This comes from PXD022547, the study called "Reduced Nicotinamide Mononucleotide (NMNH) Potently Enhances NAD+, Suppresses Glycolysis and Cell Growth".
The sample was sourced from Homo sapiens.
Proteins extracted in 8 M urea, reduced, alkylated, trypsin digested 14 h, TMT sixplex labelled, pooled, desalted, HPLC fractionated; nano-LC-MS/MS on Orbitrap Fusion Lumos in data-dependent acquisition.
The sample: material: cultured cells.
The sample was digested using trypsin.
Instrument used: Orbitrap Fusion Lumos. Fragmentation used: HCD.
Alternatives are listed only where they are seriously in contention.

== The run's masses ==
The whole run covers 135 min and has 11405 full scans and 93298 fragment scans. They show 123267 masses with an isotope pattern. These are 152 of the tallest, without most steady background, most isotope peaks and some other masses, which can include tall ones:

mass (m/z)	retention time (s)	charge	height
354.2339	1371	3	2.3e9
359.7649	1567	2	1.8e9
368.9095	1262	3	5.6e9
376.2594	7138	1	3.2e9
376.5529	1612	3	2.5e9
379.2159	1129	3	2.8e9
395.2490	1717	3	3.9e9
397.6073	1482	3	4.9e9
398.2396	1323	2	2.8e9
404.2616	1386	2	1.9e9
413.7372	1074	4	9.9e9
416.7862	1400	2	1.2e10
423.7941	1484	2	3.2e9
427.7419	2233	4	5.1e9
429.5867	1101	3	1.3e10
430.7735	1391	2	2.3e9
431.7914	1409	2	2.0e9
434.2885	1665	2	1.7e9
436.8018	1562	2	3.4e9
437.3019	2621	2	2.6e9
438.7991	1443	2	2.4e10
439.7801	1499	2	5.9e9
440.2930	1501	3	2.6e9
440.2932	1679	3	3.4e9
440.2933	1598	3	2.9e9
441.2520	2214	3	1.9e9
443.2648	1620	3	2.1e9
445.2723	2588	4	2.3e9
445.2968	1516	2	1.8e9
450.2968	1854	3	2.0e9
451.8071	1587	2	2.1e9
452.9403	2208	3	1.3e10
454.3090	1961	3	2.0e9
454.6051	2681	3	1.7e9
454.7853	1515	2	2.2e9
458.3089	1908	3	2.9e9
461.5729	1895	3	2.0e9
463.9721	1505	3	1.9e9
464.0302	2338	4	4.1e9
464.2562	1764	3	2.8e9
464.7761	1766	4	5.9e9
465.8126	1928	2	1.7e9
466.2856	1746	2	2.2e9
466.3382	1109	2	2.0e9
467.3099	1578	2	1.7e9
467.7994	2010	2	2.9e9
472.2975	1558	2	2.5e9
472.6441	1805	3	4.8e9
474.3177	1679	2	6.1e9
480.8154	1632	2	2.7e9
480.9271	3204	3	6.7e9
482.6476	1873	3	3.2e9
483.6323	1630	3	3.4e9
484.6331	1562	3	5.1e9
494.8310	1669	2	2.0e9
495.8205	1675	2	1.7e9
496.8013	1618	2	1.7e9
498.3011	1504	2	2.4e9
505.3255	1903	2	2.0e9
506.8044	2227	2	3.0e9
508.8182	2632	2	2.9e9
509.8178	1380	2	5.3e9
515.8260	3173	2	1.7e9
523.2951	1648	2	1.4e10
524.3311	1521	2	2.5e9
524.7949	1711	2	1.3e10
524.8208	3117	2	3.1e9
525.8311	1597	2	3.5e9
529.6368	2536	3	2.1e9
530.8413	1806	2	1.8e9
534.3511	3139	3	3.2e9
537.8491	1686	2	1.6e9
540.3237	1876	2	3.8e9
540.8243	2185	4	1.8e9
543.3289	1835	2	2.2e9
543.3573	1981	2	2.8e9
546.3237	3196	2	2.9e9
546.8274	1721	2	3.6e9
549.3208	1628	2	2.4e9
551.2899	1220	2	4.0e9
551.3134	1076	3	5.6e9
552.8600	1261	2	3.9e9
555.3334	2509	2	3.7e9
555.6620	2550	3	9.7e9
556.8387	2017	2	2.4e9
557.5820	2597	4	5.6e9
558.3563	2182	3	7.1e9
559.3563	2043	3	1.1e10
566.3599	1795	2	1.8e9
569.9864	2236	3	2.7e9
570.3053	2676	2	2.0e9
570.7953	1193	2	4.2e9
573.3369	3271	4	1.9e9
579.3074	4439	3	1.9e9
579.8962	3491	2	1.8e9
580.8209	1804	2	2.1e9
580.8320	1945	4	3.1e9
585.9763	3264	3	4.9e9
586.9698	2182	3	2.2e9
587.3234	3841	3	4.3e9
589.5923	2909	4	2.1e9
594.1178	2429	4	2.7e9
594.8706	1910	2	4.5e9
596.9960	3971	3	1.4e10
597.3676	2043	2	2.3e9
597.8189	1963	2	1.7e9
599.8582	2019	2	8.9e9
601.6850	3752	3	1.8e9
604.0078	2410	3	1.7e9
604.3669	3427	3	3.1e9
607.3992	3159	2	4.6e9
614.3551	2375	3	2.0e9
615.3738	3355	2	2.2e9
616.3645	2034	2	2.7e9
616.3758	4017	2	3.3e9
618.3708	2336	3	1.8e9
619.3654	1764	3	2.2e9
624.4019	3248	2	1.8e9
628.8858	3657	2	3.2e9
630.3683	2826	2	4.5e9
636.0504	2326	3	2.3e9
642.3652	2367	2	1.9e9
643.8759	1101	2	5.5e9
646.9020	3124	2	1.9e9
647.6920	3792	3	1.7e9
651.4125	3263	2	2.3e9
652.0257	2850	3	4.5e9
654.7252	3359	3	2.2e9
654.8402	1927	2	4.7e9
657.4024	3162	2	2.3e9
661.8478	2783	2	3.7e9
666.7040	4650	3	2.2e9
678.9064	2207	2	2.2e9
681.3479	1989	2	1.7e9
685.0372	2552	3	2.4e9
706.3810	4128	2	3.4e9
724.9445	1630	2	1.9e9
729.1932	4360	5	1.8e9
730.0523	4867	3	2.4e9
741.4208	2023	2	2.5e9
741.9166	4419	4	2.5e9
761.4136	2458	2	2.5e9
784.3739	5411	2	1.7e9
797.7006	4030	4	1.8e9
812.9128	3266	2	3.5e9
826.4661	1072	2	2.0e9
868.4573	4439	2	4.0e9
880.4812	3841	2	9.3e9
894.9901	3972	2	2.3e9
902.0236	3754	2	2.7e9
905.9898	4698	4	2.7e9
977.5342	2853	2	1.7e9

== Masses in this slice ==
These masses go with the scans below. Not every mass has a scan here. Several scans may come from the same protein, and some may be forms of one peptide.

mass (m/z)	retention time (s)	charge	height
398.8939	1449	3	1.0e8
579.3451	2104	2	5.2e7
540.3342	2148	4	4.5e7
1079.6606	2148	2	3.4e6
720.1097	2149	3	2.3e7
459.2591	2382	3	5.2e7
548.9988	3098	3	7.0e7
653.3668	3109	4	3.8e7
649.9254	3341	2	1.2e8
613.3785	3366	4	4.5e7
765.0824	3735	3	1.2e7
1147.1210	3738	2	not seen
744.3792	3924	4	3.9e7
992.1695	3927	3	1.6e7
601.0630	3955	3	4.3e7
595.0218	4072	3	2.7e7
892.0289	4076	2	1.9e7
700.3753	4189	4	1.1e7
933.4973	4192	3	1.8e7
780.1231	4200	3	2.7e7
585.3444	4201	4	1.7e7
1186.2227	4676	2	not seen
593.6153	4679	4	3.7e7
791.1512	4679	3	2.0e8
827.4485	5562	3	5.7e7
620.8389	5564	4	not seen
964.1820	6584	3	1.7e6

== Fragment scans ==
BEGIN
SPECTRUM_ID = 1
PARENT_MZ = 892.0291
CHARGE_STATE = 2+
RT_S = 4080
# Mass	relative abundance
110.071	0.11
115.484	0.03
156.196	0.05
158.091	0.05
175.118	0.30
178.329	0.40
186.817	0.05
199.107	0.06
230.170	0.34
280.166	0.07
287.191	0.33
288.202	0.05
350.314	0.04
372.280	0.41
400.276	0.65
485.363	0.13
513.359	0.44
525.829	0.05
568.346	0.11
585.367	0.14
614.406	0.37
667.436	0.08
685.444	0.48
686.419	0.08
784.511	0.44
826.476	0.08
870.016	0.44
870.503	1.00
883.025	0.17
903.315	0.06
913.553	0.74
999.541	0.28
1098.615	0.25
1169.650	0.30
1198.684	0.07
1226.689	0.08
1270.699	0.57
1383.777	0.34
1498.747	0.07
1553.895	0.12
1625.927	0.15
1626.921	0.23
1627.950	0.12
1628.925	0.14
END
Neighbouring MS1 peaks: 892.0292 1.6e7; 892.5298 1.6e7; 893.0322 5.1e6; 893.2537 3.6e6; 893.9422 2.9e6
Candidate peptides:
- [+229.1629]-GIITAVEPSTPTVLR | confident, 99%
Fragment matches: y1-NH3 = 158.091 | y1 = 175.118 | int(TP) = 199.107 | tag ion = 230.170 | b1 = 287.191 | y2 = 288.202 | a2 = 372.280 | b2 = 400.276 | a3 = 485.363 | b3 = 513.359 | y5-NH3 = 568.346 | y5 = 585.367 | b4 = 614.406 | b5-H2O = 667.436 | b5 = 685.444 | y6 = 686.419 | b6 = 784.511 | y8 = 870.503 | precursor-H2O 2+ = 883.025 | b7 = 913.553 | y9 = 999.541 | y10 = 1098.615 | y11 = 1169.650 | b10 = 1198.684 | y12 = 1270.699 | y13 = 1383.777

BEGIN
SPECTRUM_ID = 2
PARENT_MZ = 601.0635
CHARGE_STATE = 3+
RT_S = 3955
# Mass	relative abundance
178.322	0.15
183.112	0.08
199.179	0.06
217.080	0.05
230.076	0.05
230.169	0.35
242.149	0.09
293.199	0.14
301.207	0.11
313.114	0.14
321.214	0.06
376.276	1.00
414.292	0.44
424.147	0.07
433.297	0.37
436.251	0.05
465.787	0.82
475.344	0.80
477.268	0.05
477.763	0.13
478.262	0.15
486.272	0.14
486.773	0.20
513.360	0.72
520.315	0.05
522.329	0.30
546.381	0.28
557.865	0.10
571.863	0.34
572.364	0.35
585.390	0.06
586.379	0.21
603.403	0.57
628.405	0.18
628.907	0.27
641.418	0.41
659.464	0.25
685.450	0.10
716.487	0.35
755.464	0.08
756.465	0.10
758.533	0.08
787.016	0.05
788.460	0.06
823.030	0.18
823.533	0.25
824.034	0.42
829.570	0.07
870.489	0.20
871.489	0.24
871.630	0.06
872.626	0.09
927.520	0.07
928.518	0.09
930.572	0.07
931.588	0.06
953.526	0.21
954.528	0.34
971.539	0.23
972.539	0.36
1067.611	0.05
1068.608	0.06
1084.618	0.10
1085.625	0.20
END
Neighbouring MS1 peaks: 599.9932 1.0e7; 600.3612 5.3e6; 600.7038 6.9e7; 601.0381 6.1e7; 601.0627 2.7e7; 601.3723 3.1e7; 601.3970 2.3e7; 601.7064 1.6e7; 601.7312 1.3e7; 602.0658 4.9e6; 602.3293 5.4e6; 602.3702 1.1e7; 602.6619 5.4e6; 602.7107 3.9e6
Candidate peptides:
- [+229.1629]-EK[+229.1629]VDLVLLGK[+229.1629] | confident, 99%
Fragment matches: tag ion = 230.169 | y1 = 376.276 | y2 = 433.297 | b4 2+ = 465.787 | b5 2+ = 522.329 | y3 = 546.381 | b6 2+ = 571.863 | int(K[+229.1629]VD) = 572.364 | b7 2+ = 628.405 | b7 2+ M+1 = 628.907 | y4 = 659.464 | y5 = 758.533 | b4 = 930.572
Probable co-eluting peptide: [+229.1629]-ALVQNDTLLQVK[+229.1629], 3+, precursor 600.70. Ions: b2 = 414.292 | y2 = 475.344 | b3 = 513.360 | y3 = 603.403 | b4 = 641.418 | y4 = 716.487 | b5 = 755.464 | y5 = 829.570 | b6 = 870.489 | b7 = 971.539 | b8 = 1084.618

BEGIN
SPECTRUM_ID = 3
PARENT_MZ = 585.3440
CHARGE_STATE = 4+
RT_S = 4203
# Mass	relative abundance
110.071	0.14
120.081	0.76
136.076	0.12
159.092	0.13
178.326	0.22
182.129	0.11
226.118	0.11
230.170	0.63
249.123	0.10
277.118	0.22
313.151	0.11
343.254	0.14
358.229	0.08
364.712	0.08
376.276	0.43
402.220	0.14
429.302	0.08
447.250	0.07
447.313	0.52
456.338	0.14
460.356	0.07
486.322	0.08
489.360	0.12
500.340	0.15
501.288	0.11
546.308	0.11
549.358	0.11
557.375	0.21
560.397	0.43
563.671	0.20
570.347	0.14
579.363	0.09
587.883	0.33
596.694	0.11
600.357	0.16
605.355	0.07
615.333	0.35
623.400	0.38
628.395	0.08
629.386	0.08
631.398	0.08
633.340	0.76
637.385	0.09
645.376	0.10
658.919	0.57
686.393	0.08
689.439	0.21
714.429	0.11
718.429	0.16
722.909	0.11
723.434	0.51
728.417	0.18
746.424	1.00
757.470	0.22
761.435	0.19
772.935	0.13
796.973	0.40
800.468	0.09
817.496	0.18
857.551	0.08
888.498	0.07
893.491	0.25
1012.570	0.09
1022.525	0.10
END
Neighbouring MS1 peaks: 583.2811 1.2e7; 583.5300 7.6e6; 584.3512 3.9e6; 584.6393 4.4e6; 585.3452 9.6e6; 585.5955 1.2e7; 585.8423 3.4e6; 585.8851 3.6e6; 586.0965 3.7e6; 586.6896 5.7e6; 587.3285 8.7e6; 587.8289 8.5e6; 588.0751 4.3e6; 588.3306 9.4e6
Candidate peptides:
- [+229.1629]-QTSSIFEAAK[+229.1629]QELAK[+229.1629] | confident, 99%
Fragment matches: F immonium = 120.081 | tag ion = 230.170 | int(FE-CO) = 249.123 | int(FE) = 277.118 | b1 = 358.229 | y1 = 376.276 | y2-H2O = 429.302 | y2 = 447.313 | int(K[+229.1629]Q) = 486.322 | int(AAK[+229.1629]) = 500.340 | b3 = 546.308 | y3 = 560.397 | y6-NH3 2+ = 579.363 | y6 2+ = 587.883 | b4-H2O = 615.333 | y7 2+ = 623.400 | int(AAK[+229.1629]Q) = 628.395 | b4 = 633.340 | y8 2+ = 658.919 | y4 = 689.439 | y9-H2O 2+ = 714.429 | a5 = 718.429 | y9 2+ = 723.434 | b5-H2O = 728.417 | b5 = 746.424 | b10 2+ = 761.435 | y10 2+ = 796.973 | y5-NH3 = 800.468 | y5 = 817.496 | b6 = 893.491 | b7 = 1022.525

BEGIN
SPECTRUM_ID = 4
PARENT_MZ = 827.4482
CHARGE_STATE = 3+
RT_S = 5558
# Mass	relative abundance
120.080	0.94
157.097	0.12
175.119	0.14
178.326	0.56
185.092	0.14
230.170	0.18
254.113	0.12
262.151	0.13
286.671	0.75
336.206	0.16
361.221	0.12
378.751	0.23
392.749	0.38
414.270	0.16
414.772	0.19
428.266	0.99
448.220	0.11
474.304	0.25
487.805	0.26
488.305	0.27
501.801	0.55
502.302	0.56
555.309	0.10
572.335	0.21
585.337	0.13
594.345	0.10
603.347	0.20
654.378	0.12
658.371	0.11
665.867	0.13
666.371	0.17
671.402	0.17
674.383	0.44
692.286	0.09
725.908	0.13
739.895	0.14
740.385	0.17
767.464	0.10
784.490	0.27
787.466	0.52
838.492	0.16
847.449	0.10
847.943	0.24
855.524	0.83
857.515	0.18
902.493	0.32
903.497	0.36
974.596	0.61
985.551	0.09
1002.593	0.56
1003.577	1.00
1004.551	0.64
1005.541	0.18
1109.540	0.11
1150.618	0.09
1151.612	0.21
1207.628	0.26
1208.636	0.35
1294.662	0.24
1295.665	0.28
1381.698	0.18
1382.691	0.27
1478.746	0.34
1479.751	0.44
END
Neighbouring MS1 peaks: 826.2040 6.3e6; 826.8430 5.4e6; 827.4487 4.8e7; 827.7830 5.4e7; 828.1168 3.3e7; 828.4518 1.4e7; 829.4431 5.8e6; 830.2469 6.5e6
Candidate peptides:
- [+229.1629]-RADVLAFPSSGFTDLAEIVSR | confident, 99%
Fragment matches: F immonium = 120.080 | int(PS-CO) = 157.097 | y1 = 175.119 | int(PS) = 185.092 | tag ion = 230.170 | y2 = 262.151 | b3 2+ = 286.671 | b4 2+ = 336.206 | y3 = 361.221 | b5 2+ = 392.749 | b6 2+ = 428.266 | y4 = 474.304 | b7 2+ = 501.801 | b7 2+ M+1 = 502.302 | b3-NH3 = 555.309 | b3 = 572.335 | y5-H2O = 585.337 | y5 = 603.347 | b4-NH3 = 654.378 | b11 2+ = 665.867 | b11 2+ M+1 = 666.371 | b4 = 671.402 | y6 = 674.383 | b5-NH3 = 767.464 | b5 = 784.490 | y7 = 787.466 | b6-NH3 = 838.492 | b14 2+ = 847.449 | b6 = 855.524 | y8 = 902.493 | y8 M+1 = 903.497 | a7 = 974.596 | b7 = 1002.593 | y10 = 1150.618 | y11 = 1207.628 | y11 M+1 = 1208.636 | y12 = 1294.662 | y12 M+1 = 1295.665 | y13 = 1381.698 | y13 M+1 = 1382.691 | y14 = 1478.746 | y14 M+1 = 1479.751

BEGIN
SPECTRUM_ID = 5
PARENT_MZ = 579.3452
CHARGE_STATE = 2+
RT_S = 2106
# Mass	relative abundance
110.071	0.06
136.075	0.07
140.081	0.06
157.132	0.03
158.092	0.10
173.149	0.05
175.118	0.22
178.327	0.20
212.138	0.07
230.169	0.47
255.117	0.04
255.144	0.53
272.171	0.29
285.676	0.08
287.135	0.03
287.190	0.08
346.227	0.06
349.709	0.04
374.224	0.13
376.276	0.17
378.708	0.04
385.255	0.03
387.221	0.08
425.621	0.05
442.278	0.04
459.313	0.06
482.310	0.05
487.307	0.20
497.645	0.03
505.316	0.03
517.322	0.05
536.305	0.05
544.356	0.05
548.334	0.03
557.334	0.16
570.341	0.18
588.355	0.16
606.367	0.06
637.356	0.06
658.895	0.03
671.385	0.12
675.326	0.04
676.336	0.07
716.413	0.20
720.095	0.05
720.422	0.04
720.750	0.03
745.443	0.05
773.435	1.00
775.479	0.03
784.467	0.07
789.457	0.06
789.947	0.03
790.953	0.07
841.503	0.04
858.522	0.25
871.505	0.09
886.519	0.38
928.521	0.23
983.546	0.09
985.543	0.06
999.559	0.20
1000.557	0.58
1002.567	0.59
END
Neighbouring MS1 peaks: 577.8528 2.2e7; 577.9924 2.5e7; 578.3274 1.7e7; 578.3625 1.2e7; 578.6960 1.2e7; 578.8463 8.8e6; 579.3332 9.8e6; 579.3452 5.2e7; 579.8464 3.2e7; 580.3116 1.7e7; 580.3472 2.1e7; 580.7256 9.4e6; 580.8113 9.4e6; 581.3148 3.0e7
Candidate peptides:
- [+229.1629]-GSITQGIPR | confident, 99%
Fragment matches: y1-NH3 = 158.092 | y1 = 175.118 | tag ion = 230.169 | y2-NH3 = 255.144 | y2 = 272.171 | int(TQG) = 287.135 | b1 = 287.190 | a2 = 346.227 | b2 = 374.224 | y3 = 385.255 | y4 = 442.278 | a3 = 459.313 | b3 = 487.307 | y5 = 570.341 | b4 = 588.355 | y6 = 671.385 | b5 = 716.413 | a6 = 745.443 | b6 = 773.435 | y7 = 784.467 | a7 = 858.522 | y8 = 871.505 | b7 = 886.519

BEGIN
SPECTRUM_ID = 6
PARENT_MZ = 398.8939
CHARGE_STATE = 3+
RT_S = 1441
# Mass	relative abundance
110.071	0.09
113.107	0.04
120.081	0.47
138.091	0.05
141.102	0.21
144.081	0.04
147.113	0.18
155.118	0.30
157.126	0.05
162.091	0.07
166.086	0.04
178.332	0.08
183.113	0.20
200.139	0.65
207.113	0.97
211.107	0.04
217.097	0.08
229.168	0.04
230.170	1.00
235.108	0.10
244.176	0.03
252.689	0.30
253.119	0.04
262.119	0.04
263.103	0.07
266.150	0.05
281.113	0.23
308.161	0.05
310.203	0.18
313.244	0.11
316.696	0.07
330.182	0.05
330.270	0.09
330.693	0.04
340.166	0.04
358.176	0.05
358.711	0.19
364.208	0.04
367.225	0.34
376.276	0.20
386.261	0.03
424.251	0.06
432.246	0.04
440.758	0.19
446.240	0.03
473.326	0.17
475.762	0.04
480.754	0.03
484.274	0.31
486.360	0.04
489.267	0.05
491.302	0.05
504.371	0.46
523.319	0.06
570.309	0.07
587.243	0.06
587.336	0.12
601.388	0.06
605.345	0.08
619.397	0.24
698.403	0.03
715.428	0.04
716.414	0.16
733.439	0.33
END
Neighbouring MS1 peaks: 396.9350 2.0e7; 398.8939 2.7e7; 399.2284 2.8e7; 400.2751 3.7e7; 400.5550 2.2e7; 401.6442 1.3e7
Candidate peptides:
- [+229.1629]-GVSGVDLYR | possible, 40%
Fragment matches: tag ion = 230.170 | b2 = 386.261 | y8-NH3 2+ = 446.240

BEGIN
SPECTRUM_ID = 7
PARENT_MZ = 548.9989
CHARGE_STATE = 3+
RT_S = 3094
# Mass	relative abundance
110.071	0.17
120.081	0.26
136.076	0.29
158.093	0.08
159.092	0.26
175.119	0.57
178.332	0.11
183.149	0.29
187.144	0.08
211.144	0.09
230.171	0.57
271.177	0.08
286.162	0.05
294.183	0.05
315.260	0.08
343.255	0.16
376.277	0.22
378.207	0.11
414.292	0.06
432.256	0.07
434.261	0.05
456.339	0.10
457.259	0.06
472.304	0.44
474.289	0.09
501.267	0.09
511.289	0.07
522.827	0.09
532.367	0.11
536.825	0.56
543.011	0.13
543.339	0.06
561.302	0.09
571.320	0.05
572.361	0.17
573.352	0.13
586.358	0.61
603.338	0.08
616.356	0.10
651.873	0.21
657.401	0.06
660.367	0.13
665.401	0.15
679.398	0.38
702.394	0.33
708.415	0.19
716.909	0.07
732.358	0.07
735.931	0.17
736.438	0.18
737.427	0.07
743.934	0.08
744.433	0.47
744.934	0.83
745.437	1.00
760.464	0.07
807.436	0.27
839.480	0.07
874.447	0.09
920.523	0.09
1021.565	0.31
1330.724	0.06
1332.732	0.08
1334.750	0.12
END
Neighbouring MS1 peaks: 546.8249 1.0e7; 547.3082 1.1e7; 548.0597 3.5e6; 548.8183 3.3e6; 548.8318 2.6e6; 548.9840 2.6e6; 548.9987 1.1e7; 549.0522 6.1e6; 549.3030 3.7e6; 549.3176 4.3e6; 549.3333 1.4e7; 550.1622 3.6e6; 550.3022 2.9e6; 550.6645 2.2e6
Candidate peptides:
- [+229.1629]-LAK[+229.1629]GDEVWLR | confident, 99%
Fragment matches: y1-NH3 = 158.093 | W immonium = 159.092 | y1 = 175.119 | tag ion = 230.171 | y2-NH3 = 271.177 | a1 = 315.260 | b1 = 343.255 | b2 = 414.292 | y3-NH3 = 457.259 | b5 2+ = 472.304 | b6 2+ = 536.825 | y4 = 573.352 | b7 2+ = 586.358 | y8 2+ = 616.356 | y9 2+ = 651.873 | b8 2+ = 679.398 | y5 = 702.394 | y7 = 874.447

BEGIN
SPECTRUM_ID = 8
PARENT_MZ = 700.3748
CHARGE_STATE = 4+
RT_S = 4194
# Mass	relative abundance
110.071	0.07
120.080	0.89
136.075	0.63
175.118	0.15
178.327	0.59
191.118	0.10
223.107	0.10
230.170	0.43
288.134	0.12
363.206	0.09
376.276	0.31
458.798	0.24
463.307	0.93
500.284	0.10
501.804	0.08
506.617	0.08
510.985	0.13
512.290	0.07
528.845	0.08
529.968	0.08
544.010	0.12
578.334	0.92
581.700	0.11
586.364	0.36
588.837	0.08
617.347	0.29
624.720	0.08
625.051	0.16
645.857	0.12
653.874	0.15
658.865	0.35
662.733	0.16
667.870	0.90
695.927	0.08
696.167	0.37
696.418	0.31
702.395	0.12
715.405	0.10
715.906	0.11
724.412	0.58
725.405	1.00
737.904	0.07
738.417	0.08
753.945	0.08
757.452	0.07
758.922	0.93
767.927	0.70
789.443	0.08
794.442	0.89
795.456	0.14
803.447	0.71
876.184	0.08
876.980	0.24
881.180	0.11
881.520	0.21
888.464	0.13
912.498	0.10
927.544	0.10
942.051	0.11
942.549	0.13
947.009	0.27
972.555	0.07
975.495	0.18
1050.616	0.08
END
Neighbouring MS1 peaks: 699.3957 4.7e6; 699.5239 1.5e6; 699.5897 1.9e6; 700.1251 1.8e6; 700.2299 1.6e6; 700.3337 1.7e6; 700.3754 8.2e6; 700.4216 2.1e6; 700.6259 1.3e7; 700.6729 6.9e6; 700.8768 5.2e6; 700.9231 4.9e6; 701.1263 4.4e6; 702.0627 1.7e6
Candidate peptides:
- [+229.1629]-K[+229.1629]GEQTSSGTLSAFASYFN[+0.9840]SK[+229.1629] | confident, 99%
Fragment matches: F immonium = 120.080 | Y immonium = 136.075 | tag ion = 230.170 | y4 2+ = 363.206 | y1 = 376.276 | y2 = 463.307 | b5 2+ = 501.804 | y3 = 578.334 | b7 2+ = 588.837 | b8 2+ = 617.347 | b9-H2O 2+ = 658.865 | b9 2+ = 667.870 | b10-H2O 2+ = 715.405 | b10-H2O 2+ M+1 = 715.906 | b10 2+ = 724.412 | y4 = 725.405 | b11-H2O 2+ = 758.922 | b11 2+ = 767.927 | b12-H2O 2+ = 794.442 | b12 2+ = 803.447 | b13 2+ = 876.980 | y5 = 888.464 | b14 2+ = 912.498 | b15-H2O 2+ = 947.009 | y6 = 975.495

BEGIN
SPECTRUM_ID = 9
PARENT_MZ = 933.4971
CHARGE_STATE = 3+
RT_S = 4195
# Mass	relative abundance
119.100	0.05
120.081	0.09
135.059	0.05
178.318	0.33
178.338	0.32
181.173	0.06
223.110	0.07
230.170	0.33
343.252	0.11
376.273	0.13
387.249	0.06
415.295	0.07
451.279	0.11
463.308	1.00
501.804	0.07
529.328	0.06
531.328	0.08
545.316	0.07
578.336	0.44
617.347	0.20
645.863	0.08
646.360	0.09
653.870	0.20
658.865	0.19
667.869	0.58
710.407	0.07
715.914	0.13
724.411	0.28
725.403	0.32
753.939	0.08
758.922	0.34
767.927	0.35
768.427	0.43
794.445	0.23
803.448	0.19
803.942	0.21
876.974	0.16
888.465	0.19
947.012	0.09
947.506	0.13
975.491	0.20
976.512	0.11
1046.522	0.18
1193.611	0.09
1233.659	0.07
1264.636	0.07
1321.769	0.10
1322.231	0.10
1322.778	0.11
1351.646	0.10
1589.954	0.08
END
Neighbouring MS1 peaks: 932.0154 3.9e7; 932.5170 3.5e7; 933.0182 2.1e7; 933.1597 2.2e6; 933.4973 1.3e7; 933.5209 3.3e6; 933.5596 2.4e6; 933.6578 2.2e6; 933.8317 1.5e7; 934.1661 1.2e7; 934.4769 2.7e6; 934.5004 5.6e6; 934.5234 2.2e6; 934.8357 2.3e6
Same neutral mass as scan 8, at another charge and at about the same time. The peaks in common include scan 8's b12 2+, b13 2+, y1, y2, y3, y4, y5 and y6.
Candidate peptides:
- [+229.1629]-K[+229.1629]GEQTSSGTLSAFASYFN[+0.9840]SK[+229.1629] | confident, 99%
Fragment matches: F immonium = 120.081 | tag ion = 230.170 | y1 = 376.273 | b3 2+ = 387.249 | b4 2+ = 451.279 | y2 = 463.308 | b5 2+ = 501.804 | b6 2+ = 545.316 | y3 = 578.336 | b8 2+ = 617.347 | b9-H2O 2+ = 658.865 | b9 2+ = 667.869 | b10 2+ = 724.411 | y4 = 725.403 | b11-H2O 2+ = 758.922 | b11 2+ = 767.927 | b11 2+ M+1 = 768.427 | b12-H2O 2+ = 794.445 | b12 2+ = 803.448 | b13 2+ = 876.974 | y5 = 888.465 | b15-H2O 2+ = 947.012 | b15-NH3 2+ = 947.506 | y6 = 975.491 | y7 = 1046.522 | y8 = 1193.611 | y9 = 1264.636

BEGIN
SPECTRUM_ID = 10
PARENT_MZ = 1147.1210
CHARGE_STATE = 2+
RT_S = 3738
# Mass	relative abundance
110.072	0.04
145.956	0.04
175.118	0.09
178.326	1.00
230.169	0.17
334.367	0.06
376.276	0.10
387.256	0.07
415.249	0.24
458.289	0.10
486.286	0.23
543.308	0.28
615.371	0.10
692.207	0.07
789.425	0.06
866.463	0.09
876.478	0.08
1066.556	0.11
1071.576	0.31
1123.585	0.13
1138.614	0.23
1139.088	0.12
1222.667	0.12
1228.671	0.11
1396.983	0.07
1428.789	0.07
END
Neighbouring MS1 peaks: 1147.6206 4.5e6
Candidate peptides:
- [+229.1629]-GQAGPPESLGVPTAQEASVLR | probable, 90%
Fragment matches: y1 = 175.118 | tag ion = 230.169 | a2 = 387.256 | b2 = 415.249 | a3 = 458.289 | b3 = 486.286 | b4 = 543.308 | b7 = 866.463 | y10 = 1071.576 | b10 = 1123.585 | precursor-NH3 2+ = 1138.614 | b11 = 1222.667

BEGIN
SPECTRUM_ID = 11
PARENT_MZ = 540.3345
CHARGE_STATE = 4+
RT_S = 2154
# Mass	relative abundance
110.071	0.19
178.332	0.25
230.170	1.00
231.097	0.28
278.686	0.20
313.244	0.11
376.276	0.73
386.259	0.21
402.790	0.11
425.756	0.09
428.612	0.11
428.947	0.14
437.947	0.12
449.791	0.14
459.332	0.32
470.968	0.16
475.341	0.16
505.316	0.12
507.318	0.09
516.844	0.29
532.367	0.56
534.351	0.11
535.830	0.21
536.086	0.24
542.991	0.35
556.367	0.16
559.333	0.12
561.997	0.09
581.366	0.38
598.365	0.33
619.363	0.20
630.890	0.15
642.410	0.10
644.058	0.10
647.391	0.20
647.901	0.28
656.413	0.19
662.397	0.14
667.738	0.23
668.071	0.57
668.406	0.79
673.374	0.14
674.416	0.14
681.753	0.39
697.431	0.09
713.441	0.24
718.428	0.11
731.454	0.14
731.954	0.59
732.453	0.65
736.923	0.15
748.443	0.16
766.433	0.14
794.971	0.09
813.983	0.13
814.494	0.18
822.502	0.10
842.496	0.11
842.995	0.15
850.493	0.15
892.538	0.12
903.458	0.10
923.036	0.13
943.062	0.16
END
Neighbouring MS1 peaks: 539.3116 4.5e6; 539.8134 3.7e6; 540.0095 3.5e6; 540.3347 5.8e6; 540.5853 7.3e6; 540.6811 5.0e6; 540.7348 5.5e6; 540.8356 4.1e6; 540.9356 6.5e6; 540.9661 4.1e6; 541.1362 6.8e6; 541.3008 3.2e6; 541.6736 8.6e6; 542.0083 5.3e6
Candidate peptides:
- [+229.1629]-VK[+229.1629]PDRTGVVTDGVK[+229.1629] | confident, 99%
Fragment matches: tag ion = 230.170 | y1 = 376.276 | b8 3+ = 437.947 | b4 2+ = 449.791 | b9 3+ = 470.968 | y2 = 475.341 | y3 = 532.367 | precursor-H2O 4+ = 535.830 | precursor-NH3 4+ = 536.086 | b11 3+ = 542.991 | b12 3+ = 561.997 | b7-NH3 2+ = 598.365 | y4 = 647.391 | b8-NH3 2+ = 647.901 | b8 2+ = 656.413 | b9-NH3 2+ = 697.431 | y12 2+ = 736.923 | y5 = 748.443 | b11 2+ = 813.983 | b12 2+ = 842.496 | b12 2+ M+1 = 842.995

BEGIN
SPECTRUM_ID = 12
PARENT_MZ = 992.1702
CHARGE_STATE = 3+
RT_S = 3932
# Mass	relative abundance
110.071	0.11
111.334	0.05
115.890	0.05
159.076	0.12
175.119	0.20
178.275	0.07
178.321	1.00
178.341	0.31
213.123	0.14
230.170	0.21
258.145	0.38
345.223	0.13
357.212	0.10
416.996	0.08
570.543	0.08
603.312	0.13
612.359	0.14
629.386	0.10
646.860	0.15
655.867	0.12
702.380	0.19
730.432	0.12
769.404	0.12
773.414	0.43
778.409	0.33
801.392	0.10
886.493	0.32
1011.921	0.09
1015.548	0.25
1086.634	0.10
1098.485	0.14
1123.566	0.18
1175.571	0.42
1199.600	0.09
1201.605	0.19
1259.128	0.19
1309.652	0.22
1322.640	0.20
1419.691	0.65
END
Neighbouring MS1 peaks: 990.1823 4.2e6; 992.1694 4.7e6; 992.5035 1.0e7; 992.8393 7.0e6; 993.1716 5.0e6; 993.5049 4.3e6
Candidate peptides:
- TGVVTDGVK[+229.1629]HSMNPFC[+57.0215]EIAVEEAVR | confident, 99%
Fragment matches: H immonium = 110.071 | b2 = 159.076 | y1 = 175.119 | tag ion = 230.170 | b3 = 258.145 | y3 = 345.223 | b4 = 357.212 | y5 = 603.312 | int(DGVK[+229.1629]) = 629.386 | b11-H2O 2+ = 646.860 | b11 2+ = 655.867 | y6 = 702.380 | b13-H2O 2+ = 769.404 | y7 = 773.414 | b13 2+ = 778.409 | y8 = 886.493 | y9 = 1015.548 | b9 = 1086.634 | y17 2+ = 1123.566 | y10 = 1175.571 | y19 2+ = 1201.605 | y20 2+ = 1259.128 | y21 2+ = 1309.652 | y11 = 1322.640 | y12 = 1419.691

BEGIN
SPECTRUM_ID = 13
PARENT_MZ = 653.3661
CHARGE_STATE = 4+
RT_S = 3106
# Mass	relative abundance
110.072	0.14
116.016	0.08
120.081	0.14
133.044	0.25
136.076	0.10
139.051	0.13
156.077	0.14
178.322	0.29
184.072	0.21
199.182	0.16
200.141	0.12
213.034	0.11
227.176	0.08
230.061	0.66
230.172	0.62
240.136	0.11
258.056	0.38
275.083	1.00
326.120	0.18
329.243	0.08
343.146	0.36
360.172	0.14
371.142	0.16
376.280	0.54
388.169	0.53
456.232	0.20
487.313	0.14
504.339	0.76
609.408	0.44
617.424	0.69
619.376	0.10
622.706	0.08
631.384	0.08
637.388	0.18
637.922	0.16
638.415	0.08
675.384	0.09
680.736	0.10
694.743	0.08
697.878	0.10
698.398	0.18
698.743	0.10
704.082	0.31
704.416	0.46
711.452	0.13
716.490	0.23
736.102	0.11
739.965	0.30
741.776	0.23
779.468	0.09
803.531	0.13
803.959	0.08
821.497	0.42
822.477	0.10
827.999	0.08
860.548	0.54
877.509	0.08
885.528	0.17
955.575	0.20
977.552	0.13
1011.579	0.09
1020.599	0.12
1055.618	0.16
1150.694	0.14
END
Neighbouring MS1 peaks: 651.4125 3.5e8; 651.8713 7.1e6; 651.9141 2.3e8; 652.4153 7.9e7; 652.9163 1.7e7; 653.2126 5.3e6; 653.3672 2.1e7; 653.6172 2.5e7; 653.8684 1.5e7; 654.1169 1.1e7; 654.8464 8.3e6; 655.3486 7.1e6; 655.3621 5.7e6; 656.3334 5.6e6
Candidate peptides: none found

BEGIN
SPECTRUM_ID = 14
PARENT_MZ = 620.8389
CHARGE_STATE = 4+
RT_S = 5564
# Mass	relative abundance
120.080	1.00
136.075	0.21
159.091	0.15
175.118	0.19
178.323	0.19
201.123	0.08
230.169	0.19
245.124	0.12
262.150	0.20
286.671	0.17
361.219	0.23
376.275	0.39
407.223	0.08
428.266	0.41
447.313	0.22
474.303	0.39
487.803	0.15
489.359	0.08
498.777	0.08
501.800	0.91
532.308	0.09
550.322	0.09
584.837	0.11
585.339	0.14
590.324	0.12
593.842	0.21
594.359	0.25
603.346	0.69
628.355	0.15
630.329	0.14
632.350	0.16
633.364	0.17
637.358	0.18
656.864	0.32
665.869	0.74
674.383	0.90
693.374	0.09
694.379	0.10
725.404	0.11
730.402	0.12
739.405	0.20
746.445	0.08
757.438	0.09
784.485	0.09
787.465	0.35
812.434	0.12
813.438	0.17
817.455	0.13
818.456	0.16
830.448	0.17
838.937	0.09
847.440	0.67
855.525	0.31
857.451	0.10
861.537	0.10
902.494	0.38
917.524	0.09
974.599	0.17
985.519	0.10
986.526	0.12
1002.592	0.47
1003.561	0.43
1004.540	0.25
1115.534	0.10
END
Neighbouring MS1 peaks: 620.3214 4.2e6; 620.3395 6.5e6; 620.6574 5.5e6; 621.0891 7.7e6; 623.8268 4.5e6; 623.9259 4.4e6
The same neutral mass as scan 4, at another charge and at about the same time. The peaks in common include that scan's y1, y2, y3, y4, y5, y6, y7 and y8.
Candidate peptides:
- [+229.1629]-RADVLAFPSSGFTDLAEIVSR | confident, 99%
Fragment matches: F immonium = 120.080 | y1 = 175.118 | tag ion = 230.169 | y2-NH3 = 245.124 | y2 = 262.150 | b3 2+ = 286.671 | y3 = 361.219 | b6 2+ = 428.266 | y4 = 474.303 | b7 2+ = 501.800 | b8 2+ = 550.322 | b9-H2O 2+ = 584.837 | y5-H2O = 585.339 | b9 2+ = 593.842 | y5 = 603.346 | b10-H2O 2+ = 628.355 | b10 2+ = 637.358 | b11-H2O 2+ = 656.864 | b11 2+ = 665.869 | y6 = 674.383 | b12-H2O 2+ = 730.402 | b12 2+ = 739.405 | b5 = 784.485 | y7 = 787.465 | b14 2+ = 847.440 | b6 = 855.525 | y8 = 902.494 | a7 = 974.599 | b7 = 1002.592

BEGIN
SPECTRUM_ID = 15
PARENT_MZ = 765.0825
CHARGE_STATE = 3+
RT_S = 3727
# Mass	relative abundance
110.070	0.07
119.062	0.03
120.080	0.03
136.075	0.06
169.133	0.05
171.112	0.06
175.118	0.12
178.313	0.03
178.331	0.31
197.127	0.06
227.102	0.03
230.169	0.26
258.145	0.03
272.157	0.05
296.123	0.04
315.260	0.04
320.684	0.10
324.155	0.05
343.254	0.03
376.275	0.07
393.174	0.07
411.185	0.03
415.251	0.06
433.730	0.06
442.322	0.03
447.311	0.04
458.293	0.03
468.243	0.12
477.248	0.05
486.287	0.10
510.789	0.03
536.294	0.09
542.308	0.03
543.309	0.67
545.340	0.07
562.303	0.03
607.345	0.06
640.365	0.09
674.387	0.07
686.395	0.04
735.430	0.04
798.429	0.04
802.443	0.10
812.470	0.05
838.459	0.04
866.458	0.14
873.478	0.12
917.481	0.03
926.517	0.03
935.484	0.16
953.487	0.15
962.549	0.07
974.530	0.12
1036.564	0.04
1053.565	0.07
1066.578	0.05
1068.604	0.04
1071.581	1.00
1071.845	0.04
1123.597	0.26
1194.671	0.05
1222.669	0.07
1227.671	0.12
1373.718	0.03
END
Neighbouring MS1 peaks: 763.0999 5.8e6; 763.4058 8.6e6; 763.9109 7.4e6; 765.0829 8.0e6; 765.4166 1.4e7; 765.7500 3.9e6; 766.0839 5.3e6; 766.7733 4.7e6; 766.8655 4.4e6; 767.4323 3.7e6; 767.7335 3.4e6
The same neutral mass as scan 10, at another charge and at about the same time. The peaks in common include that scan's b2, b3, b4, b7, b10, b11, y1 and y10.
Candidate peptides:
- [+229.1629]-GQAGPPESLGVPTAQEASVLR | confident, 99%
Fragment matches: int(VP-CO) = 169.133 | int(LG) = 171.112 | y1 = 175.118 | int(VP) = 197.127 | int(PE) = 227.102 | tag ion = 230.169 | int(SLG) = 258.145 | int(PPE) = 324.155 | int(PPES) = 411.185 | b2 = 415.251 | a3 = 458.293 | b3 = 486.287 | y10 2+ = 536.294 | b4 = 543.309 | y5 = 545.340 | b5 = 640.365 | y6 = 674.387 | y7 = 802.443 | a7 = 838.459 | b7 = 866.458 | y8 = 873.478 | b8-H2O = 935.484 | b8 = 953.487 | y9 = 974.530 | y10-H2O = 1053.565 | b9 = 1066.578 | y10 = 1071.581 | b10 = 1123.597 | a11 = 1194.671 | b11 = 1222.669 | y12 = 1227.671

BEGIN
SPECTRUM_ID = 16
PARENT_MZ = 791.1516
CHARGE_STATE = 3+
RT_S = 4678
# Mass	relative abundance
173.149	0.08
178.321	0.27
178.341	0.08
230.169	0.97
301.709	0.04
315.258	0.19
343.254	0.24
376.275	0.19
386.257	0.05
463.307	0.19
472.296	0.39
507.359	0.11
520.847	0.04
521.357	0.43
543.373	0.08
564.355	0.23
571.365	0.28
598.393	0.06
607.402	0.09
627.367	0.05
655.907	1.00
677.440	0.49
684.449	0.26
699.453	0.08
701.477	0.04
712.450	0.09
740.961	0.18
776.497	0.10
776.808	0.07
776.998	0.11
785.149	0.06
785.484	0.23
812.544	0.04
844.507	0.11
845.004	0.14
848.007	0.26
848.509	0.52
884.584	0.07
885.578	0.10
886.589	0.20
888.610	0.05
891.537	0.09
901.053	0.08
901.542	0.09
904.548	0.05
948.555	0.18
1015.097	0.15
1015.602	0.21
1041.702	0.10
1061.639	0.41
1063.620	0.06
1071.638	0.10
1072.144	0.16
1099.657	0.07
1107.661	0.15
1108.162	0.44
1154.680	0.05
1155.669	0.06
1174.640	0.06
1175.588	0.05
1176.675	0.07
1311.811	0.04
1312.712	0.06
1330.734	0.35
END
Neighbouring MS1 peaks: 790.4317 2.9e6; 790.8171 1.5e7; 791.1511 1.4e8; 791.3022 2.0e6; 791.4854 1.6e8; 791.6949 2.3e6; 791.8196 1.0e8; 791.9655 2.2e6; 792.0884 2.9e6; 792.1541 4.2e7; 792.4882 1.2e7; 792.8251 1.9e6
Candidate peptides:
- [+229.1629]-IEVIK[+229.1629]PGDLGVDLTSK[+229.1629] | confident, 99%
Fragment matches: tag ion = 230.169 | a1 = 315.258 | b1 = 343.254 | y1 = 376.275 | y2 = 463.307 | b2 = 472.296 | b5 2+ = 521.357 | a3 = 543.373 | y3 = 564.355 | b3 = 571.365 | b7 2+ = 598.393 | int(K[+229.1629]PGD) = 627.367 | b8 2+ = 655.907 | y4 = 677.440 | b4 = 684.449 | b9 2+ = 712.450 | b10 2+ = 740.961 | precursor-H2O 3+ = 785.149 | precursor-NH3 3+ = 785.484 | y12 2+ = 844.507 | y12 2+ M+1 = 845.004 | b12 2+ = 848.007 | b12 2+ M+1 = 848.509 | y6 = 891.537 | y13 2+ = 901.053 | b13 2+ = 904.548 | y7 = 948.555 | y15 2+ = 1015.097 | y15 2+ M+1 = 1015.602 | b5 = 1041.702 | y8 = 1061.639 | y9 = 1176.675 | y11 = 1330.734

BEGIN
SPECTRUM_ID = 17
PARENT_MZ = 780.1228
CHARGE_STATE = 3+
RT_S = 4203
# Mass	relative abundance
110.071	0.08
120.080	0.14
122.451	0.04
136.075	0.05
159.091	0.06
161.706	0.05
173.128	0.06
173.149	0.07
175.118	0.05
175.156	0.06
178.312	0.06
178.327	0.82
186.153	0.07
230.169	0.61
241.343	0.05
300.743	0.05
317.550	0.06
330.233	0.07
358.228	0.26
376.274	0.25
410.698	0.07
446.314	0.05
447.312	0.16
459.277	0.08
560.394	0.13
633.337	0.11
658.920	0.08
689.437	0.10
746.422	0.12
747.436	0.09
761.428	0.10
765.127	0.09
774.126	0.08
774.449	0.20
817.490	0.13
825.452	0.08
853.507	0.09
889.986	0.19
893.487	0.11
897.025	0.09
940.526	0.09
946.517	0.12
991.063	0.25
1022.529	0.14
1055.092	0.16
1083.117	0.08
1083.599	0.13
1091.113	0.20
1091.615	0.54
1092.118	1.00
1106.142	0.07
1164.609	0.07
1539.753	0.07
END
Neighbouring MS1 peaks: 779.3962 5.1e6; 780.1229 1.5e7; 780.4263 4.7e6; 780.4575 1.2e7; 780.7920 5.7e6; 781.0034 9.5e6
Same neutral mass as scan 3, at another charge and at about the same time. The peaks in common include that scan's b7, b10 2+, y1, y2, y3, y4, y5 and y8 2+.
Candidate peptides:
- [+229.1629]-QTSSIFEAAK[+229.1629]QELAK[+229.1629] | confident, 99%
Fragment matches: F immonium = 120.080 | tag ion = 230.169 | a1 = 330.233 | b1 = 358.228 | y1 = 376.274 | y2 = 447.312 | b2 = 459.277 | y3 = 560.394 | b4 = 633.337 | y8 2+ = 658.920 | y4 = 689.437 | b5 = 746.422 | b10 2+ = 761.428 | precursor-H2O 3+ = 774.126 | precursor-NH3 3+ = 774.449 | y5 = 817.490 | b11 2+ = 825.452 | y11 2+ = 853.507 | b12 2+ = 889.986 | b6 = 893.487 | y12 2+ = 897.025 | y13 2+ = 940.526 | b13 2+ = 946.517 | y14 2+ = 991.063 | b7 = 1022.529 | b9 = 1164.609

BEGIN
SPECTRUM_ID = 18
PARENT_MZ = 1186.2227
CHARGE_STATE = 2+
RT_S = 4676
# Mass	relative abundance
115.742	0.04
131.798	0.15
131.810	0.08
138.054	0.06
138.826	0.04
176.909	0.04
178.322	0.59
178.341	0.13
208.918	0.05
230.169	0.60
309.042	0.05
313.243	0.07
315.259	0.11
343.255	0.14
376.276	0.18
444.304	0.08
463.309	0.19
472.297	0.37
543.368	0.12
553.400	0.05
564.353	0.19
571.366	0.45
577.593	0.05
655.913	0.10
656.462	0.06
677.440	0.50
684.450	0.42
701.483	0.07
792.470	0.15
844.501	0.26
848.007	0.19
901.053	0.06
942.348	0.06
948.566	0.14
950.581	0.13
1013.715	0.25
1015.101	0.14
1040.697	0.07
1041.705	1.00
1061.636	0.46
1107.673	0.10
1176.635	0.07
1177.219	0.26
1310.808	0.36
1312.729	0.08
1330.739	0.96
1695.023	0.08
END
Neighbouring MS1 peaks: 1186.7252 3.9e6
The same neutral mass as scan 16, in a different charge state and at about the same time. Shared peaks include that scan's y3, y4, y7, y8, y11, y12 2+, y13 2+ and y15 2+.
Candidate peptides:
- [+229.1629]-IEVIK[+229.1629]PGDLGVDLTSK[+229.1629] | confident, 99%
Fragment matches: tag ion = 230.169 | a1 = 315.259 | b1 = 343.255 | y1 = 376.276 | a2 = 444.304 | y2 = 463.309 | b2 = 472.297 | a3 = 543.368 | y3 = 564.353 | b3 = 571.366 | b8 2+ = 655.913 | y4 = 677.440 | b4 = 684.450 | y5 = 792.470 | y12 2+ = 844.501 | b12 2+ = 848.007 | y13 2+ = 901.053 | y7 = 948.566 | y14 2+ = 950.581 | a5 = 1013.715 | y15 2+ = 1015.101 | b5 = 1041.705 | y8 = 1061.636 | precursor-H2O 2+ = 1177.219 | b8 = 1310.808 | y11-H2O = 1312.729 | y11 = 1330.739 | b12 = 1695.023

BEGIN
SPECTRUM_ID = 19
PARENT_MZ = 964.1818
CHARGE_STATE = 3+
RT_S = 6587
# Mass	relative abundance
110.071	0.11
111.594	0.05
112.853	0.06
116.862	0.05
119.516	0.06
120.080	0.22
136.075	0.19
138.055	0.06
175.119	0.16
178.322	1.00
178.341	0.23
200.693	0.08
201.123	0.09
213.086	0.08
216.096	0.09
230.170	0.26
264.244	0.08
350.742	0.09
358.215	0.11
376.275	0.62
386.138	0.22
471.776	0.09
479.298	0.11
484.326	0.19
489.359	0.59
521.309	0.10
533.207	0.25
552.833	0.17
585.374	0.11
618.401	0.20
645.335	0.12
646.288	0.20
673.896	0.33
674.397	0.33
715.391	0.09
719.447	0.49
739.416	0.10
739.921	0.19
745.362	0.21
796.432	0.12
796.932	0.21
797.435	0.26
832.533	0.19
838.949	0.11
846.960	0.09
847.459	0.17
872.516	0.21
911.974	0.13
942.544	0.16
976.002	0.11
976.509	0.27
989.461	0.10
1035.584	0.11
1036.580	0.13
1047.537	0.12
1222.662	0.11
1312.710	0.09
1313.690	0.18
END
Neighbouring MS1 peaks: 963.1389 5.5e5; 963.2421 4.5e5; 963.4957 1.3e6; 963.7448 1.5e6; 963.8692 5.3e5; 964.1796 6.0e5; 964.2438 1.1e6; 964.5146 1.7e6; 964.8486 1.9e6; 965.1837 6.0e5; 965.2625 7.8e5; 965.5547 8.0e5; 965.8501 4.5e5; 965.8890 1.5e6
Candidate peptides:
- [+42.0106]-MDPFLVLLHSVSSSLSSSELTELK[+229.1629] | probable, 90%
Fragment matches: H immonium = 110.071 | F immonium = 120.080 | tag ion = 230.170 | y1 = 376.275 | b3 = 386.138 | y2 = 489.359 | b4 = 533.207 | y3 = 618.401 | b5 = 646.288 | y4 = 719.447 | b6 = 745.362 | y5 = 832.533 | y9 = 1222.662
Probable co-eluting peptide: [+229.1629]-GK[+229.1629]NQAFIEMNTEEAANTMVNYYTSVTPVLR, 4+, precursor 963.24. Ions: y1 = 175.119 | y4 = 484.326 | y5 = 585.374 | y8 = 872.516 | y9 = 1035.584

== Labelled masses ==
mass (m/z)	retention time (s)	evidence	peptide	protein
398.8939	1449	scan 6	[+229.1629]-GVSGVDLYR (only a guess)	NCOR2, if the peptide is right
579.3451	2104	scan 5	[+229.1629]-GSITQGIPR	NCOR2
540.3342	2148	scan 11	[+229.1629]-VK[+229.1629]PDRTGVVTDGVK[+229.1629]	ETFB
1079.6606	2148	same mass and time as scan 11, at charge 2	[+229.1629]-VK[+229.1629]PDRTGVVTDGVK[+229.1629]	ETFB
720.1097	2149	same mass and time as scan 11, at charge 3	[+229.1629]-VK[+229.1629]PDRTGVVTDGVK[+229.1629]	ETFB
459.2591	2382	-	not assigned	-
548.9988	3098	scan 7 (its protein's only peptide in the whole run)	[+229.1629]-LAK[+229.1629]GDEVWLR	C1QTNF3 (rests on one peptide)
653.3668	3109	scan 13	not assigned	-
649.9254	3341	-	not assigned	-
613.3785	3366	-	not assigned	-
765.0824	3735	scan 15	[+229.1629]-GQAGPPESLGVPTAQEASVLR	NCOR2
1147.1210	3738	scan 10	[+229.1629]-GQAGPPESLGVPTAQEASVLR	NCOR2
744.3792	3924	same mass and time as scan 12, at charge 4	TGVVTDGVK[+229.1629]HSMNPFC[+57.0215]EIAVEEAVR	ETFB
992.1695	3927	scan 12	TGVVTDGVK[+229.1629]HSMNPFC[+57.0215]EIAVEEAVR	ETFB
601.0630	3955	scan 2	[+229.1629]-EK[+229.1629]VDLVLLGK[+229.1629]	ETFB
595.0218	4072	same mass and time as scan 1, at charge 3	[+229.1629]-GIITAVEPSTPTVLR	NCOR2
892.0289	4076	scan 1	[+229.1629]-GIITAVEPSTPTVLR	NCOR2
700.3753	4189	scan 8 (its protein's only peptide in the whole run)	[+229.1629]-K[+229.1629]GEQTSSGTLSAFASYFN[+0.9840]SK[+229.1629]	DAB2 (rests on one peptide)
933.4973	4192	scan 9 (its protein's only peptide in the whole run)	[+229.1629]-K[+229.1629]GEQTSSGTLSAFASYFN[+0.9840]SK[+229.1629]	DAB2 (rests on one peptide)
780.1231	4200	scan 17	[+229.1629]-QTSSIFEAAK[+229.1629]QELAK[+229.1629]	PNPLA6
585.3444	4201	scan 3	[+229.1629]-QTSSIFEAAK[+229.1629]QELAK[+229.1629]	PNPLA6
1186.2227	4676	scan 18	[+229.1629]-IEVIK[+229.1629]PGDLGVDLTSK[+229.1629]	ETFB
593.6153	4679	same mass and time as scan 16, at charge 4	[+229.1629]-IEVIK[+229.1629]PGDLGVDLTSK[+229.1629]	ETFB
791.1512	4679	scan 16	[+229.1629]-IEVIK[+229.1629]PGDLGVDLTSK[+229.1629]	ETFB
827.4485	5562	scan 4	[+229.1629]-RADVLAFPSSGFTDLAEIVSR	PNPLA6
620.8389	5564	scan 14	[+229.1629]-RADVLAFPSSGFTDLAEIVSR	PNPLA6
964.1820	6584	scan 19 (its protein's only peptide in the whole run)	[+42.0106]-MDPFLVLLHSVSSSLSSSELTELK[+229.1629]	FADD (rests on one peptide)

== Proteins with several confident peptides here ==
- Scans 1, 5, 10 and 15: 3 peptides of Nuclear receptor corepressor 2 (NCOR2, Q9Y618). These scans cover residues 1176-1196, 1353-1361 and 1882-1896 of its 2514 residues. Scan 6 may belong here too.
- Scans 2, 11, 12, 16 and 18: 4 peptides of Electron transfer flavoprotein subunit beta (ETFB, P38117). These scans cover residues 22-51, 115-124 and 206-221 of its 255 residues.
- Scans 3, 4, 14 and 17: 2 peptides of Patatin-like phospholipase domain-containing protein 6 (PNPLA6, Q8IY17). These scans cover residues 500-514 and 1280-1300 of its 1375 residues.